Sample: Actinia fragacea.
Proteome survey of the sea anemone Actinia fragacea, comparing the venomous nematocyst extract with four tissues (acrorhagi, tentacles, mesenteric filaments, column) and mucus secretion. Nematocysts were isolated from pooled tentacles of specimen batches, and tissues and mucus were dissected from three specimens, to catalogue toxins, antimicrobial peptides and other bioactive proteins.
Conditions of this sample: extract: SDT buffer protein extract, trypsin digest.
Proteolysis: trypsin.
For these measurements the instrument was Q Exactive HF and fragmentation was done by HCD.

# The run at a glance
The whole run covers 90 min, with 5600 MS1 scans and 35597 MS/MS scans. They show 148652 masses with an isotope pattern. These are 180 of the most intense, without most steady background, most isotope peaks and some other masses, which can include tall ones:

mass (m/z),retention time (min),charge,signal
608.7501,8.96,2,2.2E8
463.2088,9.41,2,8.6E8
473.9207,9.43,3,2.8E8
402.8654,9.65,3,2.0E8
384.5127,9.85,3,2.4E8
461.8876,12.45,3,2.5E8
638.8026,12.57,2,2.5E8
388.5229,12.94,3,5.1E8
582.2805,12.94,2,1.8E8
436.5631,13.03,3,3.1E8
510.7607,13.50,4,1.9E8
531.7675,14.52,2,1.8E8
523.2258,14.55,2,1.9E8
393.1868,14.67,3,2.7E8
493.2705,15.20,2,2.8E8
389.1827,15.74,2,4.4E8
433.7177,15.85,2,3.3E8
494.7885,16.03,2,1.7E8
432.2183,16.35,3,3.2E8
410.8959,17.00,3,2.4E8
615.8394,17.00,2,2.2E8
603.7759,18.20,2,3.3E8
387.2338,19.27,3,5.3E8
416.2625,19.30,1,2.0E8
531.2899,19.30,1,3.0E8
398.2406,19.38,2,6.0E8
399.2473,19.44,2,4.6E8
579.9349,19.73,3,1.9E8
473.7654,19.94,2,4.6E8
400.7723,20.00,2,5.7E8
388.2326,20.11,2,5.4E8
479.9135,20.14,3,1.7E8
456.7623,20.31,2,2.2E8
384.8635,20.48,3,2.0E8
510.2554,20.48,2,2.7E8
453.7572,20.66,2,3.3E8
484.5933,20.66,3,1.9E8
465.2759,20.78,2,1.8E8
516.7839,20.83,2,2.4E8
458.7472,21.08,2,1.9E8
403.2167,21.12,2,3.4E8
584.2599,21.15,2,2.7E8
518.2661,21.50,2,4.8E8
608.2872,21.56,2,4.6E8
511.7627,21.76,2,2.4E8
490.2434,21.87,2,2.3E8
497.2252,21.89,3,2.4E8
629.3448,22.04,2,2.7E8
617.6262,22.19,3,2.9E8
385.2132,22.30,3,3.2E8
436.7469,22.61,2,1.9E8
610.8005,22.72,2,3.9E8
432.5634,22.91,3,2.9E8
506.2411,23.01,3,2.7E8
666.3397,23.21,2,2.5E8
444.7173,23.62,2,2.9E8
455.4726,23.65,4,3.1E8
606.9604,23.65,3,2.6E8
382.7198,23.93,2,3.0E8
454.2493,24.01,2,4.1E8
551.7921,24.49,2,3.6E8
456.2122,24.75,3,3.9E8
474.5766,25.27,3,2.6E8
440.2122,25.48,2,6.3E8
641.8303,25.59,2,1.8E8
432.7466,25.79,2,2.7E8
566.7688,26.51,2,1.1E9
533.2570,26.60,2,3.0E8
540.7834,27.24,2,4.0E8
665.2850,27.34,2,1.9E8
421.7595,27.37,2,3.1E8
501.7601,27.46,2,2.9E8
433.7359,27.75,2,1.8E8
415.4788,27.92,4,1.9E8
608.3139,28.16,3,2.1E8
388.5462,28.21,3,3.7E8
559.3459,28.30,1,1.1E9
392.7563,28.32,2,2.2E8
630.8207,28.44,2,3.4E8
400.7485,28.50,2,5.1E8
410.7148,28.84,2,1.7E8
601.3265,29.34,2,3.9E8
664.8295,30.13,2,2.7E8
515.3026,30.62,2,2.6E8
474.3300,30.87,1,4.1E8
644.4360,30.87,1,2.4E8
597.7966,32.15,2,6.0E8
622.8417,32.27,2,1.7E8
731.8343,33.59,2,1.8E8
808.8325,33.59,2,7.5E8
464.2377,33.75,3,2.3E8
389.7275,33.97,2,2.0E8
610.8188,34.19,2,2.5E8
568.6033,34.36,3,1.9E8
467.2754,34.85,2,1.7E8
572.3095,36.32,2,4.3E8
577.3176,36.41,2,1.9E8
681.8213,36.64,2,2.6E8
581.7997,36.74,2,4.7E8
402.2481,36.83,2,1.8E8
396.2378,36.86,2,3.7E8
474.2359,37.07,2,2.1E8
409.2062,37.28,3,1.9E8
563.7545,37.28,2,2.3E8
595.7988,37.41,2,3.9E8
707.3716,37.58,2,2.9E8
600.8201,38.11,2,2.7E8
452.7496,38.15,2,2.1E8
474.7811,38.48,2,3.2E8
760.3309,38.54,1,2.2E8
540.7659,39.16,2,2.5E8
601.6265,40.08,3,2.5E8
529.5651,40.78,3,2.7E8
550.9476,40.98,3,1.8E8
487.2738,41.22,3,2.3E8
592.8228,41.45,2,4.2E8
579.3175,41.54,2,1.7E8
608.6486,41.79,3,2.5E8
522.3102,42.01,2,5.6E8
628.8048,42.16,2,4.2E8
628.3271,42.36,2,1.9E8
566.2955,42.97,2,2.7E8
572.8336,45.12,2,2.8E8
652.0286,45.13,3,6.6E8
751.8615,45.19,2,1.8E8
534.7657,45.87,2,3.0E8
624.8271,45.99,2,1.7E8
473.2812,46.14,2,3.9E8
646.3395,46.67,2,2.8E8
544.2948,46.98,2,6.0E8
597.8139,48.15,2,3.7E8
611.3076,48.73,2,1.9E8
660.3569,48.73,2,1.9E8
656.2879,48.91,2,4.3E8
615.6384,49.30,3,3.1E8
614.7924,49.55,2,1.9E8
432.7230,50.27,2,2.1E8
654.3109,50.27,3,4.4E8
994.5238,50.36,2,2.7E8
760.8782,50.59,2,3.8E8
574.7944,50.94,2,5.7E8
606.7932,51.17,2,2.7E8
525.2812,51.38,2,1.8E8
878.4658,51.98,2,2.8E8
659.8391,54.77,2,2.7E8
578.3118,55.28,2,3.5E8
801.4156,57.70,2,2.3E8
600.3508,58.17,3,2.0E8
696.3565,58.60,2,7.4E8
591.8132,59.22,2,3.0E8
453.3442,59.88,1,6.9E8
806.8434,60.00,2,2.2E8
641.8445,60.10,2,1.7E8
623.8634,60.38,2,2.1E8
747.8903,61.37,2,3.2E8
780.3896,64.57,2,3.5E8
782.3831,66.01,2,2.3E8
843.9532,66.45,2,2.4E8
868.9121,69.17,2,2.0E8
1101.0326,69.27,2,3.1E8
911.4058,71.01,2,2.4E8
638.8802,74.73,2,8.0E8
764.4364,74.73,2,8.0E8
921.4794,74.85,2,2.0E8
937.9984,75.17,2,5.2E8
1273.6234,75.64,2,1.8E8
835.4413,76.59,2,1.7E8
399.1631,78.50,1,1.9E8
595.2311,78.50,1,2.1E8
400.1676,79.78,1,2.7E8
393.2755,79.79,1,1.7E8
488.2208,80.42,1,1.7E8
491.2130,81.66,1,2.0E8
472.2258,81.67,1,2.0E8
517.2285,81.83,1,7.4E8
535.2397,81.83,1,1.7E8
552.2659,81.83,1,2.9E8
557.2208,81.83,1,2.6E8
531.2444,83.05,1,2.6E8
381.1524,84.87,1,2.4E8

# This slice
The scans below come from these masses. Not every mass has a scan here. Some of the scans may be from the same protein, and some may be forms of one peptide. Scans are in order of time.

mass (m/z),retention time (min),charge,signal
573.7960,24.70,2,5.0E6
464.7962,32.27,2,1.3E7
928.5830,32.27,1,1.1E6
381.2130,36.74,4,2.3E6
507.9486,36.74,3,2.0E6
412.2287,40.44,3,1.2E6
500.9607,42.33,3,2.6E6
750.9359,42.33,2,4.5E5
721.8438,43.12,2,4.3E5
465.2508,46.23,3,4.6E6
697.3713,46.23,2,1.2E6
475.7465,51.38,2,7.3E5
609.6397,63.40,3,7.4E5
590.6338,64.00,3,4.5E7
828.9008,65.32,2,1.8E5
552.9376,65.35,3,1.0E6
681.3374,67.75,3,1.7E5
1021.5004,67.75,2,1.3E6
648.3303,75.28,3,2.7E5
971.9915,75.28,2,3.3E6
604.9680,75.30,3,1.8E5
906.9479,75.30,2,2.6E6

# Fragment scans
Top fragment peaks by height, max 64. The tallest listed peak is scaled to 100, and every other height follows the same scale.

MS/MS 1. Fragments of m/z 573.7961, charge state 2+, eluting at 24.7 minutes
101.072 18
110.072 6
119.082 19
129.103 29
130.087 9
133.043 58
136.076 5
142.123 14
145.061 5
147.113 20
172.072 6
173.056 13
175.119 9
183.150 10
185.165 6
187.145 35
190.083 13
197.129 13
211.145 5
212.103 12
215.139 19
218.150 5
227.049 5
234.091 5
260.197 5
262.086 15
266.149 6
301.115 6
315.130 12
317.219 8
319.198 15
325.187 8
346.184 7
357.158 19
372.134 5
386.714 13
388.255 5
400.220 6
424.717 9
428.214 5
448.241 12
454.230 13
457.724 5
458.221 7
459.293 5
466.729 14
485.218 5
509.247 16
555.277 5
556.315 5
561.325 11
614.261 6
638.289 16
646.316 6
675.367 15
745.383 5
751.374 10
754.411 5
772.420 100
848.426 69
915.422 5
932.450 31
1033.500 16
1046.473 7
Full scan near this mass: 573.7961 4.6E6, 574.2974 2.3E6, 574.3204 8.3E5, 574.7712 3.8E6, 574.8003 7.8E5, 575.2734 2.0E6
Top candidate: ITC[Carbamidomethyl]PNLETAK
How sure: near certain
Protein: Protein CutA homolog (LOC116297729, A0A6P8I2X6, Actinia tenebrosa)
Peak labels: y1-H2O 129.103, y1-NH3 130.087, imm C(cam) 133.043, y1 147.113, a2 187.145, b2-H2O 197.129, int. PN 212.103, b2 215.139, y2 218.150, int. TC[Carbamidomethyl]-CO 234.091, int. TC[Carbamidomethyl] 262.086, y3 319.198, int. PNL 325.187, b3-H2O 357.158, int. C[Carbamidomethyl]PN 372.134, y7(2+) 386.714, y4 448.241, int. PNLE 454.230, y8-H2O(2+) 457.724, int. NLET 458.221, y8(2+) 466.729, int. C[Carbamidomethyl]PNL 485.218, int. PNLET 555.277, y5 561.325, y6 675.367, y7-H2O 754.411, y7 772.420, y8-NH3 915.422, y8 932.450, y9 1033.500

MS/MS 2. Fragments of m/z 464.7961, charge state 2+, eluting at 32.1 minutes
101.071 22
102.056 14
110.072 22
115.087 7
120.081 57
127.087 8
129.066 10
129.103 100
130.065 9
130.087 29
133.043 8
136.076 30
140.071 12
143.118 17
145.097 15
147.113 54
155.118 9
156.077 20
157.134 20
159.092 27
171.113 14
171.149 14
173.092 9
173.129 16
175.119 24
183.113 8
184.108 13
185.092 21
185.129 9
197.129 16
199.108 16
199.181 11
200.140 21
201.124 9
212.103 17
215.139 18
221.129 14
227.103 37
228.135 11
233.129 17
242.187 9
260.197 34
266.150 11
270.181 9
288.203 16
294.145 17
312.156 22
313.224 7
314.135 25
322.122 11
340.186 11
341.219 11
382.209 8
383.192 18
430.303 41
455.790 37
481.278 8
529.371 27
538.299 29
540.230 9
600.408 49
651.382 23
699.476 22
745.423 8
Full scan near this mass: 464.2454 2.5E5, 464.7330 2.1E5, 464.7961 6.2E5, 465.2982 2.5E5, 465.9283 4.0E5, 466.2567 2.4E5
Top candidate: QTVAVGIIK
How sure: near certain
Protein: Elongation factor 1-alpha (LOC116294151, A0A6P8HMH9, Actinia tenebrosa)
Peak labels: a1 101.071, y1-H2O 129.103, y1-NH3 130.087, y1 147.113, b2-H2O 212.103, int. AVG 228.135, y2-H2O 242.187, y2 260.197, int. VAV 270.181, b3-NH3 312.156, int. AVGI 341.219, b4-H2O 382.209, b4-NH3 383.192, y4 430.303, parent-H2O(2+) 455.790, b5-H2O 481.278, y5 529.371, b6-H2O 538.299, y6 600.408, b7-H2O 651.382, y7 699.476

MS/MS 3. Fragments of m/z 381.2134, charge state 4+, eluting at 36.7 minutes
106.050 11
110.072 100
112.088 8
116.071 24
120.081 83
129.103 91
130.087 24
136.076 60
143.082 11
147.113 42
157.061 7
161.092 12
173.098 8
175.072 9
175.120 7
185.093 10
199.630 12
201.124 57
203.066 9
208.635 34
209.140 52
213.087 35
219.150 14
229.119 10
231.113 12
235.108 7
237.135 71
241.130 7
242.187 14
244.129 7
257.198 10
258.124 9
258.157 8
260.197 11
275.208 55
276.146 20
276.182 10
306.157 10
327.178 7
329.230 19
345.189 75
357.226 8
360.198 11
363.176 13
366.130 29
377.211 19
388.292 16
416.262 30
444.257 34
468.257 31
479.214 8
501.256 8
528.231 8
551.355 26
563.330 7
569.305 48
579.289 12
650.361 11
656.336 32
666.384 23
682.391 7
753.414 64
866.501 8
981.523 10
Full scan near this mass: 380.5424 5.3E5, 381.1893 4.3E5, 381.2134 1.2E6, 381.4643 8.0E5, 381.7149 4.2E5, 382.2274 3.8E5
Top candidate: STRVPDISDYIKK
How sure: near certain
Protein: Protein CutA homolog (LOC116297729, A0A6P8I2X6, Actinia tenebrosa)
Peak labels: imm R-NH3 112.088, y1-H2O 129.103, y1-NH3 130.087, imm Y 136.076, y1 147.113, a2 161.092, b3(2+) 173.098, y2-H2O 257.198, y2 275.208, y4(2+) 276.182, b3-H2O 327.178, b3 345.189, int. TRV 357.226, y9(3+) 360.198, int. SDY 366.130, y6(2+) 377.211, y3 388.292, a4 416.262, b4 444.257, int. RVPD 468.257, int. ISDY 479.214, int. PDISD 528.231, y4 551.355, b6 656.336, y5 666.384, y6 753.414, y7 866.501, y8 981.523

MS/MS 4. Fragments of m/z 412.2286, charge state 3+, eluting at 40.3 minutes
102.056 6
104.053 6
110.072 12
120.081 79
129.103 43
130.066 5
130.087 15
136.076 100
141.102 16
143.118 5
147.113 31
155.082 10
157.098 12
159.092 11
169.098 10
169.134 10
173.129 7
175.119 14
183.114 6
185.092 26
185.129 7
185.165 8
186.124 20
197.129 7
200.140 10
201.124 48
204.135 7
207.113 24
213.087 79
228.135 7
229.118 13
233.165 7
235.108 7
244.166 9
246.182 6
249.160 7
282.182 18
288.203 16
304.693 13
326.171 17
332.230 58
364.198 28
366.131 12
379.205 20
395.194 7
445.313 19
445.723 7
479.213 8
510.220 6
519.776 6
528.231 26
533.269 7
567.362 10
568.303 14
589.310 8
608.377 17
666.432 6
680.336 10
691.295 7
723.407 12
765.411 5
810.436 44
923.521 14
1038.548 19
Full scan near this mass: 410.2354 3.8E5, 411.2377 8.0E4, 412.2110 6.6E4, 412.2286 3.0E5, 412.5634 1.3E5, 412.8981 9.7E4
Top candidate: VPDISDYIK[Carbamidomethyl]K
How sure: likely
Protein: Protein CutA homolog (LOC116297729, A0A6P8I2X6, Actinia tenebrosa), if the peptide is right
Peak labels: y1-H2O 129.103, y1-NH3 130.087, imm Y 136.076, y1 147.113, a2 169.134, b2 197.129, y4(2+) 304.693, int. PDI 326.171, y2 332.230, int. SDY 366.131, y9(3+) 379.205, y3 445.313, int. ISDY 479.213, y8(2+) 519.776, int. PDISD 528.231, y9(2+) 568.303, y4 608.377, int. PDISDY 691.295, y5 723.407, y6 810.436, y7 923.521, y8 1038.548

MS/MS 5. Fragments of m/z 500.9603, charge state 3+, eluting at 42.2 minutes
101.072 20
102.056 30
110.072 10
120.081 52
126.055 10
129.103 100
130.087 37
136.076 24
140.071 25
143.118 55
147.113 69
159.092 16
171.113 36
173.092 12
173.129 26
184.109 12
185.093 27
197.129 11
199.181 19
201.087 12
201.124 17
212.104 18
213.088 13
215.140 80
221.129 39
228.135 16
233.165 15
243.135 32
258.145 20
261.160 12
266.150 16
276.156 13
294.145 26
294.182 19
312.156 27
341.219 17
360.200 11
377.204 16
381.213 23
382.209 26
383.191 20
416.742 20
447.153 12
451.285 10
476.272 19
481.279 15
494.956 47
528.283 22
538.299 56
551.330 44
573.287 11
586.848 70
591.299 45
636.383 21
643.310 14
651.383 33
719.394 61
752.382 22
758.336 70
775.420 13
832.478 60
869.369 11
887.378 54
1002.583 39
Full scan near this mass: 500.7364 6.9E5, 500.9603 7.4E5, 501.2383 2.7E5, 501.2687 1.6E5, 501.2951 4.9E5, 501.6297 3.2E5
Relative to scan 2, the neutral mass is about 572.28 Da heavier. Recurring here: scan 2's y1. Shifted by that mass: that scan's y2 to 832.478 (y7 here), y4 to 1002.583 (y9 here).
Top candidate: QTVAVGIIKDVTEK
How sure: near certain
Protein: Elongation factor 1-alpha (LOC116294151, A0A6P8HMH9, Actinia tenebrosa)
Peak labels: a1 101.072, imm E 102.056, y1-H2O 129.103, y1-NH3 130.087, int. VA-CO 143.118, y1 147.113, int. VA 171.113, int. TV-CO 173.129, int. TV 201.124, b2-H2O 212.104, b2-NH3 213.088, int. AVG 228.135, y2-H2O 258.145, y2 276.156, b3-NH3 312.156, int. AVGI 341.219, y6(2+) 360.200, y3 377.204, b4-H2O 382.209, b4-NH3 383.191, y7(2+) 416.742, y4 476.272, b5-H2O 481.279, parent-H2O(3+) 494.956, b6-H2O 538.299, y10(2+) 551.330, y5-H2O 573.287, y11(2+) 586.848, y5 591.299, y12(2+) 636.383, b7-H2O 651.383, y6 719.394, y7 832.478, y9 1002.583

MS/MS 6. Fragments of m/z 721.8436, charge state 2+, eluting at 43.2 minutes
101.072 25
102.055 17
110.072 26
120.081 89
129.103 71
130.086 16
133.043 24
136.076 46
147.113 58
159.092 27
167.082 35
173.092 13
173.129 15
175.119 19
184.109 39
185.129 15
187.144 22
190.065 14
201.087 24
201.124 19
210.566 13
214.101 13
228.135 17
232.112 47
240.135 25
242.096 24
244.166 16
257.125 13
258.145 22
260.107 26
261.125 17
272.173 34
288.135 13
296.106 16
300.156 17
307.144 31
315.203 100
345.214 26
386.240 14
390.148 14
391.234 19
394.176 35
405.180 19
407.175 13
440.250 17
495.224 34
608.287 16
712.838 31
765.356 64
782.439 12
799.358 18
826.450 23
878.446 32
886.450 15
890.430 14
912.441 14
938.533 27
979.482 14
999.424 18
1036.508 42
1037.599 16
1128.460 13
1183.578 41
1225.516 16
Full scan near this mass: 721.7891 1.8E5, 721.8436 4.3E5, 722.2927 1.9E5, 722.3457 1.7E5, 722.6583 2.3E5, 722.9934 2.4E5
Top candidate: QMFGTLGNVTSC[Carbamidomethyl]K
How sure: near certain
Protein: ELAV-like protein 1-B (LOC116299148, A0A6P8IDN6, Actinia tenebrosa)
Peak labels: a1 101.072, imm F 120.081, y1-H2O 129.103, y1-NH3 130.086, imm C(cam) 133.043, y1 147.113, a2 232.112, b2-H2O 242.096, b2 260.107, y2 307.144, b3-NH3 390.148, y3 394.176, b3 407.175, y4 495.224, parent-H2O(2+) 712.838, y7 765.356, y8 878.446, y9 979.482, y10 1036.508, y11 1183.578

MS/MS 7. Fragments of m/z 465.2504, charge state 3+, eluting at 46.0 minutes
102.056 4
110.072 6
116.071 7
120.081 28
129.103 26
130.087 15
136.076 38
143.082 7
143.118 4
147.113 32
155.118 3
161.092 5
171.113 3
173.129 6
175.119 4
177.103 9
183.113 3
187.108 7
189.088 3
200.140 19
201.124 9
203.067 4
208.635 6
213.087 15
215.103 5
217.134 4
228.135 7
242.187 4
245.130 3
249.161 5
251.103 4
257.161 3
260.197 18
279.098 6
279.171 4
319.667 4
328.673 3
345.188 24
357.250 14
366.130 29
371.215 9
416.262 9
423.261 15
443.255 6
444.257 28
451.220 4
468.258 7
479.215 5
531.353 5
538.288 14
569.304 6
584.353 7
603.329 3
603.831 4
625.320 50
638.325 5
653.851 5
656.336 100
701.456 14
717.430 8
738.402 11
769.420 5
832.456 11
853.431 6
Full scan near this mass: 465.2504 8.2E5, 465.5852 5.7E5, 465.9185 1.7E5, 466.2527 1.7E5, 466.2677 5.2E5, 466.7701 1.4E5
Relative to scan 3, this peptide measures about 128.10 Da lighter. Recurring here: that scan's b3, b4, b6 and y1. Shifted by that mass: scan 3's y3 to 260.197 (y2 here), y4 to 423.261 (y3 here), y5 to 538.288 (y4 here), y6 to 625.320 (y5 here), y7 to 738.402 (y6 here).
Top candidate: STRVPDISDYIK
How sure: near certain
Protein: Protein CutA homolog (LOC116297729, A0A6P8I2X6, Actinia tenebrosa)
Peak labels: y1-H2O 129.103, y1-NH3 130.087, imm Y 136.076, y1 147.113, a2 161.092, int. IS-CO 173.129, int. IS-H2O 183.113, b2 189.088, int. IS 201.124, int. SD 203.067, int. PD 213.087, y2-H2O 242.187, int. DY-CO 251.103, y2 260.197, int. DY 279.098, b6-H2O(2+) 319.667, b6(2+) 328.673, b3 345.188, int. SDY 366.130, a4 416.262, y3 423.261, b4 444.257, int. RVPD 468.258, int. ISDY 479.215, y4 538.288, y10(2+) 603.329, y10(2+) 13C 603.831, y5 625.320, b6-H2O 638.325, y11(2+) 653.851, b6 656.336, y6 738.402, b7 769.420, y7 853.431

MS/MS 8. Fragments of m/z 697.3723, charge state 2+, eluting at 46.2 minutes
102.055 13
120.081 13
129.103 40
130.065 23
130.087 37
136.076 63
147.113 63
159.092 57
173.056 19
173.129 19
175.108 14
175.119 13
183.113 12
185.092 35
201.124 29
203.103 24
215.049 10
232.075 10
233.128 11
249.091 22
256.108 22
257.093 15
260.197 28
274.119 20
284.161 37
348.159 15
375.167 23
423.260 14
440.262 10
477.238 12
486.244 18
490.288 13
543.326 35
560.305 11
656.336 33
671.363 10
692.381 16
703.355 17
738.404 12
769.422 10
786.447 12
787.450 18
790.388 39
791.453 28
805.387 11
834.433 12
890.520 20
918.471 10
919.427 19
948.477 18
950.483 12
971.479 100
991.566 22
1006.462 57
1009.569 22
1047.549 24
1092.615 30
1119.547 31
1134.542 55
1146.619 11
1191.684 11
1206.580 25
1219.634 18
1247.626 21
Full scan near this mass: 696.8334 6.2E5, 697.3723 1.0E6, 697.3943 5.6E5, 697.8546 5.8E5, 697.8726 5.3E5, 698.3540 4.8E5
The same neutral mass as scan 7, in a different charge state and at about the same time. Recurring here: that scan's b6, b7, y1, y2, y3 and y6.
Top candidate: STRVPDISDYIK
How sure: near certain
Protein: Protein CutA homolog (LOC116297729, A0A6P8I2X6, Actinia tenebrosa)
Peak labels: y1-H2O 129.103, y1-NH3 130.087, imm Y 136.076, y1 147.113, y2 260.197, y3 423.260, b9-H2O(2+) 477.238, b9(2+) 486.244, b6 656.336, y6 738.404, b7 769.422, y8 950.483, b9 971.479, b10 1134.542, a11 1219.634, b11 1247.626
Apparently also in the isolation window: WSISESC[Carbamidomethyl]PASLR (2+, m/z 696.83): y1 175.119, b2 274.119, y5 543.326, y6 703.355, y7 790.388, y8 919.427, y9 1006.462, y10 1119.547, y11 1206.580

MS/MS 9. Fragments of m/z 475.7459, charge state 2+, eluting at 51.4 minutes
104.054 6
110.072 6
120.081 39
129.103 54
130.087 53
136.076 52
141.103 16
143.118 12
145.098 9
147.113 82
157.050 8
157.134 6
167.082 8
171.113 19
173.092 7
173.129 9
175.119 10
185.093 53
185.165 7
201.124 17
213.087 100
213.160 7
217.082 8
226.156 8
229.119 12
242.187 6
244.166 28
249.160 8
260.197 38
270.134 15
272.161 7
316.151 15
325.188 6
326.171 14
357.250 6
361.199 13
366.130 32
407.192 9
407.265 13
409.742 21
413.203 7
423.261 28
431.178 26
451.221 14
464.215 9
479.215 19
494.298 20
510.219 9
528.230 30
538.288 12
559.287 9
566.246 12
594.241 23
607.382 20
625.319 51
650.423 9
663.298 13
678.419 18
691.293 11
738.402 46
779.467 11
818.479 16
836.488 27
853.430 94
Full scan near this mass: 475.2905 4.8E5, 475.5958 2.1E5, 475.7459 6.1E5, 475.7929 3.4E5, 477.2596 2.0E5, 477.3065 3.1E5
Against scan 7, the neutral mass is about 443.25 Da lighter. Shared peaks include scan 7's y1, y2, y3, y4, y5, y6 and y7. Moved by the same mass: scan 7's b6 to 213.087 (b2 here), b7 to 326.171 (b3 here).
Top candidate: PDISDYIK
How sure: near certain
Protein: Protein CutA homolog (LOC116297729, A0A6P8I2X6, Actinia tenebrosa)
Peak labels: y1-H2O 129.103, y1-NH3 130.087, imm Y 136.076, y1 147.113, int. IS-CO 173.129, a2 185.093, int. IS 201.124, b2 213.087, int. DI 229.119, y2-H2O 242.187, y2 260.197, int. DIS 316.151, b3 326.171, int. SDY 366.130, b4 413.203, y3 423.261, int. DISD 431.178, int. ISDY 479.215, b5-H2O 510.219, b5 528.230, y4 538.288, y5 625.319, a6 663.298, b6 691.293, y6 738.402, y7 853.430

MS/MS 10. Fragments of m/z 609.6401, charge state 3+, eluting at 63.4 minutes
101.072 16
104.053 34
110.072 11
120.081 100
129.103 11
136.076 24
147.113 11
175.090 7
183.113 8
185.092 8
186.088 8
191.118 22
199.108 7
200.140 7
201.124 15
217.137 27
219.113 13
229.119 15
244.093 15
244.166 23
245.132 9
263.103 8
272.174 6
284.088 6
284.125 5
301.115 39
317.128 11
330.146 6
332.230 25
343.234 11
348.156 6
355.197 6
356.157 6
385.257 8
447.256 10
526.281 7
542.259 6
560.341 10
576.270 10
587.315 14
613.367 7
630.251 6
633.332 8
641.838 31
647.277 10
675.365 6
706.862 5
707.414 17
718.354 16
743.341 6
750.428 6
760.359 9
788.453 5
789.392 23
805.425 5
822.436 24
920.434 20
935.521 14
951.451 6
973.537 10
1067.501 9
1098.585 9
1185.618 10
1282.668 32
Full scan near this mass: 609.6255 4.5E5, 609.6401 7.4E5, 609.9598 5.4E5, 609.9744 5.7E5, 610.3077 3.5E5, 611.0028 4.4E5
Top candidate: IDQGMPSYLDFLDK[Carbamidomethyl]K
How sure: very likely
Protein: Protein CutA homolog (LOC116297729, A0A6P8I2X6, Actinia tenebrosa)
Peak labels: imm Q 101.072, imm M 104.053, imm F 120.081, y1-H2O 129.103, imm Y 136.076, y1 147.113, int. PS 185.092, int. QG 186.088, a2 201.124, b2 229.119, int. DQ 244.093, int. DF 263.103, int. DQG 301.115, int. QGM 317.128, int. PSY-H2O 330.146, y2 332.230, int. PSY 348.156, y3 447.256, y4 560.341, int. PSYLD 576.270, y10(2+) 641.838, y5 707.414, y6 822.436, y7 935.521, y8 1098.585, y9 1185.618, y10 1282.668

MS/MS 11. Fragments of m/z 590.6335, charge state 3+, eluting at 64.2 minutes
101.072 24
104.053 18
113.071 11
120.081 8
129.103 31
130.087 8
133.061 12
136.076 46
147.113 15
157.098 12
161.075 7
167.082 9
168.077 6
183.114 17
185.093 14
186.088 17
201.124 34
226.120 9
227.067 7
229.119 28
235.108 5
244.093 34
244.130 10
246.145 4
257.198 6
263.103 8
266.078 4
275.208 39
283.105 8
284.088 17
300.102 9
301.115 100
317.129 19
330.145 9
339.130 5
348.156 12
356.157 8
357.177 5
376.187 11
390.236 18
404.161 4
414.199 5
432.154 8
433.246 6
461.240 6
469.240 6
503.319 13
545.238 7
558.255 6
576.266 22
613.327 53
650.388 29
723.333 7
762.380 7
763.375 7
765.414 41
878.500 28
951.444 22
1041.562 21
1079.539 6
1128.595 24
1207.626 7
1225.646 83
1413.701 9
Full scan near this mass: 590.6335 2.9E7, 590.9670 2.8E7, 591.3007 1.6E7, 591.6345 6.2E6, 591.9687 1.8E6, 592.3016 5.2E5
Compared with scan 10, the neutral mass is about 57.02 Da lighter. The peaks in common include scan 10's b2 and y1. Moved by the same mass: that scan's y2 to 275.208, y3 to 390.236, y4 to 503.319, y5 to 650.388, y6 to 765.414.
Top candidate: IDQGMPSYLDFLDKK
How sure: near certain
Protein: Protein CutA homolog (LOC116297729, A0A6P8I2X6, Actinia tenebrosa)
Peak labels: imm Q 101.072, imm M 104.053, imm F 120.081, y1-H2O 129.103, y1-NH3 130.087, imm Y 136.076, y1 147.113, int. PS-CO 157.098, int. PS-H2O 167.082, int. PS 185.093, int. QG 186.088, a2 201.124, b2 229.119, int. DF-CO 235.108, int. DQ 244.093, int. DK 244.130, y2-H2O 257.198, int. DF 263.103, y2 275.208, int. DQG 301.115, int. QGM 317.129, int. PSY-H2O 330.145, int. PSY 348.156, b3 357.177, int. LDF 376.187, y3 390.236, b4 414.199, int. DQGM 432.154, int. PSYL 461.240, y4 503.319, b5 545.238, int. PSYLD 576.266, y10(2+) 613.327, y5 650.388, int. PSYLDF 723.333, y13-H2O(2+) 762.380, y6 765.414, y7 878.500, y8 1041.562, y9 1128.595, y10-H2O 1207.626, y10 1225.646, y12 1413.701

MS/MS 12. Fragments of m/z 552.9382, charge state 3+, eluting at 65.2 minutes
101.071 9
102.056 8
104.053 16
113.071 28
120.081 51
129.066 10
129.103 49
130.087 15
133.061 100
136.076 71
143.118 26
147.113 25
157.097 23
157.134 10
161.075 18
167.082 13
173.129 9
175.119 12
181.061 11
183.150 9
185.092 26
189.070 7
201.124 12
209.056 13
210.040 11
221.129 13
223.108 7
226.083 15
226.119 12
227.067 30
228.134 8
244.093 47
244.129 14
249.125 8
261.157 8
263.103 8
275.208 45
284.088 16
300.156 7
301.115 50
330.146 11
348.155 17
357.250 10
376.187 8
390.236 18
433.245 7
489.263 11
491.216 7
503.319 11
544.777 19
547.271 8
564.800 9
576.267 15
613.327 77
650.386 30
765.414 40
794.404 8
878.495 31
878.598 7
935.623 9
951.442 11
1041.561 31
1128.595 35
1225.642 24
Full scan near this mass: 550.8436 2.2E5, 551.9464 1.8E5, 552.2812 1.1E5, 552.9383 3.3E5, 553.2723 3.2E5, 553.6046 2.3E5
Compared with scan 11, the neutral mass is about 113.09 Da lighter. Shared peaks include scan 11's y4, y5, y6, y7, y8, y9, y10 and y10(2+). Shifted by that mass: that scan's b3 to 244.093 (b2 here), b4 to 301.115 (b3 here).
Top candidate: DQGMPSYLDFLDKK
How sure: near certain
Protein: Protein CutA homolog (LOC116297729, A0A6P8I2X6, Actinia tenebrosa)
Peak labels: imm Q 101.071, imm M 104.053, imm F 120.081, y1-H2O 129.103, y1-NH3 130.087, imm Y 136.076, y1 147.113, int. PS-CO 157.097, int. GM-CO 161.075, int. PS-H2O 167.082, int. PS 185.092, int. GM 189.070, b2-H2O 226.083, b2-NH3 227.067, b2 244.093, int. DK 244.129, int. FL 261.157, int. DF 263.103, y2 275.208, b3-NH3 284.088, b3 301.115, int. PSY-H2O 330.146, int. PSY 348.155, int. LDF 376.187, y3 390.236, int. DFLD 491.216, y4 503.319, y9(2+) 564.800, int. PSYLD 576.267, y10(2+) 613.327, y5 650.386, y6 765.414, y7 878.495, y8 1041.561, y9 1128.595, y10 1225.642

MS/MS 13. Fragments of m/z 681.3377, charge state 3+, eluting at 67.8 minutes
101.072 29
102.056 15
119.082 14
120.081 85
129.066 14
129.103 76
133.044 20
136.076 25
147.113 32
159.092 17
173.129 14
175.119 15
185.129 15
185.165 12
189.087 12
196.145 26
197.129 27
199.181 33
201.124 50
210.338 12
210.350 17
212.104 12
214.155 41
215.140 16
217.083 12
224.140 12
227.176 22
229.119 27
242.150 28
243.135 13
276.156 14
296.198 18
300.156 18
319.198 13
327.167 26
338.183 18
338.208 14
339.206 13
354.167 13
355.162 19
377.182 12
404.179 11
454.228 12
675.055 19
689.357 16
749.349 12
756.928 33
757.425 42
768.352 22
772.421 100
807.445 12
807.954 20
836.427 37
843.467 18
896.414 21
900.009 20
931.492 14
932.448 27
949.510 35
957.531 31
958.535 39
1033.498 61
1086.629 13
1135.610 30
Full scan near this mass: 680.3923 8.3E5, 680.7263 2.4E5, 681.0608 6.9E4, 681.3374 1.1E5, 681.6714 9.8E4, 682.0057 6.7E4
Relative to scan 1, the neutral mass is about 895.41 Da heavier. The peaks in common include that scan's y1, y3, y7, y8 and y9.
Top candidate: ESGVFSAAFITC[Carbamidomethyl]PNLETAK
How sure: near certain
Protein: Protein CutA homolog (LOC116297729, A0A6P8I2X6, Actinia tenebrosa)
Peak labels: a1 102.056, imm F 120.081, y1-H2O 129.103, imm C(cam) 133.044, y1 147.113, a2 189.087, y2-NH3 201.124, b2 217.083, y3 319.198, y6(2+) 338.183, b4-H2O 355.162, int. FSAA 377.182, int. PNLE 454.228, b8 749.349, y7 772.421, b9 896.414, y8 932.448, y9 1033.498

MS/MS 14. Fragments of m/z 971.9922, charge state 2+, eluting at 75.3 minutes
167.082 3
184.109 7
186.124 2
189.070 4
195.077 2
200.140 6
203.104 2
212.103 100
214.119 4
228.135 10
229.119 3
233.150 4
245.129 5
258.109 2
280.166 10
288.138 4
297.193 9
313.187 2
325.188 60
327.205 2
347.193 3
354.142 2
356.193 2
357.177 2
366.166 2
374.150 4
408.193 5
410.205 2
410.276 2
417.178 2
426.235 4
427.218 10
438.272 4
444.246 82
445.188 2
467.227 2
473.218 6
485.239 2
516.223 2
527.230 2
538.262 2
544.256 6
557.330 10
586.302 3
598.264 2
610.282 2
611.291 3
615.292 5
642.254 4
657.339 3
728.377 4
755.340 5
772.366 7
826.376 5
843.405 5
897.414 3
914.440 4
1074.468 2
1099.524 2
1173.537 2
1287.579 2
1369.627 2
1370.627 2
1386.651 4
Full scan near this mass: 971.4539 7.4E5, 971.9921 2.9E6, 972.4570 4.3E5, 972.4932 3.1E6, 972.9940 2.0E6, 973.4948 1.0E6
Top candidate: GMVEQNLAAC[Carbamidomethyl]VNVIPNIT
How sure: near certain
Protein: Protein CutA homolog (LOC116297729, A0A6P8I2X6, Actinia tenebrosa)
Peak labels: b2 189.070, y2 233.150, b3 288.138, int. VNV 313.187, int. IPN 325.188, int. NVI 327.205, y3 347.193, int. QNL 356.193, int. VEQ 357.177, int. C[Carbamidomethyl]VN 374.150, b4 417.178, y4-H2O 426.235, y4-NH3 427.218, int. IPNI 438.272, y4 444.246, int. AC[Carbamidomethyl]VN 445.188, int. C[Carbamidomethyl]VNV 473.218, int. EQNL 485.239, b5-H2O 527.230, y5 557.330, b6-NH3 642.254, b7-NH3 755.340, b7 772.366, b8-NH3 826.376, b8 843.405, b9-NH3 897.414, b9 914.440, b10 1074.468, b11 1173.537, b12 1287.579, b13-NH3 1369.627, b13-NH3 13C 1370.627, b13 1386.651

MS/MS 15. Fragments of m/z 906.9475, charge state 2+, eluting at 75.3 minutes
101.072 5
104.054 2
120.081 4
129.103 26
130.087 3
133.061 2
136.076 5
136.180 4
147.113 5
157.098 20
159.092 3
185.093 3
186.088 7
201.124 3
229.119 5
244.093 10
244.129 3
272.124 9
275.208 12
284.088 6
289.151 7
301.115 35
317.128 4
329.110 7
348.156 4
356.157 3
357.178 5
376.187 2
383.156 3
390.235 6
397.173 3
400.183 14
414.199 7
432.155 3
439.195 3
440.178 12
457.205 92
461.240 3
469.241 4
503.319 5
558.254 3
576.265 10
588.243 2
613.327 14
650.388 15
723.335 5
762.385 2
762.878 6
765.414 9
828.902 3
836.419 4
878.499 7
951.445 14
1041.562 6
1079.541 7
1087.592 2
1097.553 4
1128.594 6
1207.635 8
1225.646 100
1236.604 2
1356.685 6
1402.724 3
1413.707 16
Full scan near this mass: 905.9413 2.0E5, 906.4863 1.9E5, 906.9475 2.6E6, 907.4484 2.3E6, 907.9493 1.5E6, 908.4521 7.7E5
Compared with scan 11, the neutral mass is about 43.00 Da heavier. Shared peaks include that scan's y5, y6, y7, y8, y9, y10, y10(2+) and y12. Moved by the same mass: scan 11's b2 to 272.124, b3 to 400.183, b4 to 457.205, b5 to 588.243.
Top candidate: [Carbamyl]-IDQGMPSYLDFLDKK
How sure: very likely
Protein: Protein CutA homolog (LOC116297729, A0A6P8I2X6, Actinia tenebrosa)
Peak labels: imm Q 101.072, imm M 104.054, imm F 120.081, a1 129.103, y1-NH3 130.087, imm Y 136.076, y1 147.113, b1 157.098, int. PS 185.093, int. QG 186.088, int. LD-CO 201.124, int. LD 229.119, int. DQ 244.093, a2 244.129, b2 272.124, y2 275.208, int. DQG 301.115, int. QGM 317.128, int. PSY 348.156, int. LDF 376.187, b3-NH3 383.156, y3 390.235, b3 400.183, int. DQGM 432.155, b4-H2O 439.195, b4-NH3 440.178, b4 457.205, int. PSYL 461.240, y4 503.319, int. PSYLD 576.265, b5 588.243, y10(2+) 613.327, y5 650.388, int. PSYLDF 723.335, y13-H2O(2+) 762.385, y13-NH3(2+) 762.878, y6 765.414, y14(2+) 828.902, y7 878.499, y8 1041.562, y9 1128.594, y10-H2O 1207.635, y10 1225.646, y11 1356.685, y12 1413.707

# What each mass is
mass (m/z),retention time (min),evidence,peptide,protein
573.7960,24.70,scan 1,ITC[Carbamidomethyl]PNLETAK,Protein CutA homolog (A0A6P8I2X6)
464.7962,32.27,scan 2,QTVAVGIIK,Elongation factor 1-alpha (A0A6P8HMH9)
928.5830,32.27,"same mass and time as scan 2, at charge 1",QTVAVGIIK,Elongation factor 1-alpha (A0A6P8HMH9)
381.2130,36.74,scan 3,STRVPDISDYIKK,Protein CutA homolog (A0A6P8I2X6)
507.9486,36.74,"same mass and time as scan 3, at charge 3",STRVPDISDYIKK,Protein CutA homolog (A0A6P8I2X6)
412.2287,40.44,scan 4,VPDISDYIK[Carbamidomethyl]K (uncertain),"Protein CutA homolog (A0A6P8I2X6), if the peptide is right"
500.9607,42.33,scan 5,QTVAVGIIKDVTEK,Elongation factor 1-alpha (A0A6P8HMH9)
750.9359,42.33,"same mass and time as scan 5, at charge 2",QTVAVGIIKDVTEK,Elongation factor 1-alpha (A0A6P8HMH9)
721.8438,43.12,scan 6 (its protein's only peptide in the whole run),QMFGTLGNVTSC[Carbamidomethyl]K,ELAV-like protein 1-B (A0A6P8IDN6) (rests on one peptide)
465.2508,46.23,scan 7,STRVPDISDYIK,Protein CutA homolog (A0A6P8I2X6)
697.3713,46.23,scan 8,STRVPDISDYIK,Protein CutA homolog (A0A6P8I2X6)
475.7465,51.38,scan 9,PDISDYIK,Protein CutA homolog (A0A6P8I2X6)
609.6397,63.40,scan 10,IDQGMPSYLDFLDK[Carbamidomethyl]K,Protein CutA homolog (A0A6P8I2X6)
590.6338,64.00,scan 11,IDQGMPSYLDFLDKK,Protein CutA homolog (A0A6P8I2X6)
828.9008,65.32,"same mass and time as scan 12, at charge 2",DQGMPSYLDFLDKK,Protein CutA homolog (A0A6P8I2X6)
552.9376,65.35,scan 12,DQGMPSYLDFLDKK,Protein CutA homolog (A0A6P8I2X6)
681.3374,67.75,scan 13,ESGVFSAAFITC[Carbamidomethyl]PNLETAK,Protein CutA homolog (A0A6P8I2X6)
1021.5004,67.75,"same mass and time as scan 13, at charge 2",ESGVFSAAFITC[Carbamidomethyl]PNLETAK,Protein CutA homolog (A0A6P8I2X6)
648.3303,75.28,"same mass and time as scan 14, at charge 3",GMVEQNLAAC[Carbamidomethyl]VNVIPNIT,Protein CutA homolog (A0A6P8I2X6)
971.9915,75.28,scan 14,GMVEQNLAAC[Carbamidomethyl]VNVIPNIT,Protein CutA homolog (A0A6P8I2X6)
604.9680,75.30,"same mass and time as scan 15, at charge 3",[Carbamyl]-IDQGMPSYLDFLDKK,Protein CutA homolog (A0A6P8I2X6)
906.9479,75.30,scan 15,[Carbamyl]-IDQGMPSYLDFLDKK,Protein CutA homolog (A0A6P8I2X6)

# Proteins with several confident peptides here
- Scans 1, 3, 7, 8, 9, 10, 11, 12, 13, 14 and 15: 8 peptides of Protein CutA homolog (LOC116297729, A0A6P8I2X6, Actinia tenebrosa). These scans cover residues 29-47, 52-69, 92-104 and 118-132 of its 139 residues. Scan 4 may belong here too.
- Scans 2 and 5: 2 peptides of Elongation factor 1-alpha (LOC116294151, A0A6P8HMH9, Actinia tenebrosa). These scans cover residues 440-453 of its 471 residues.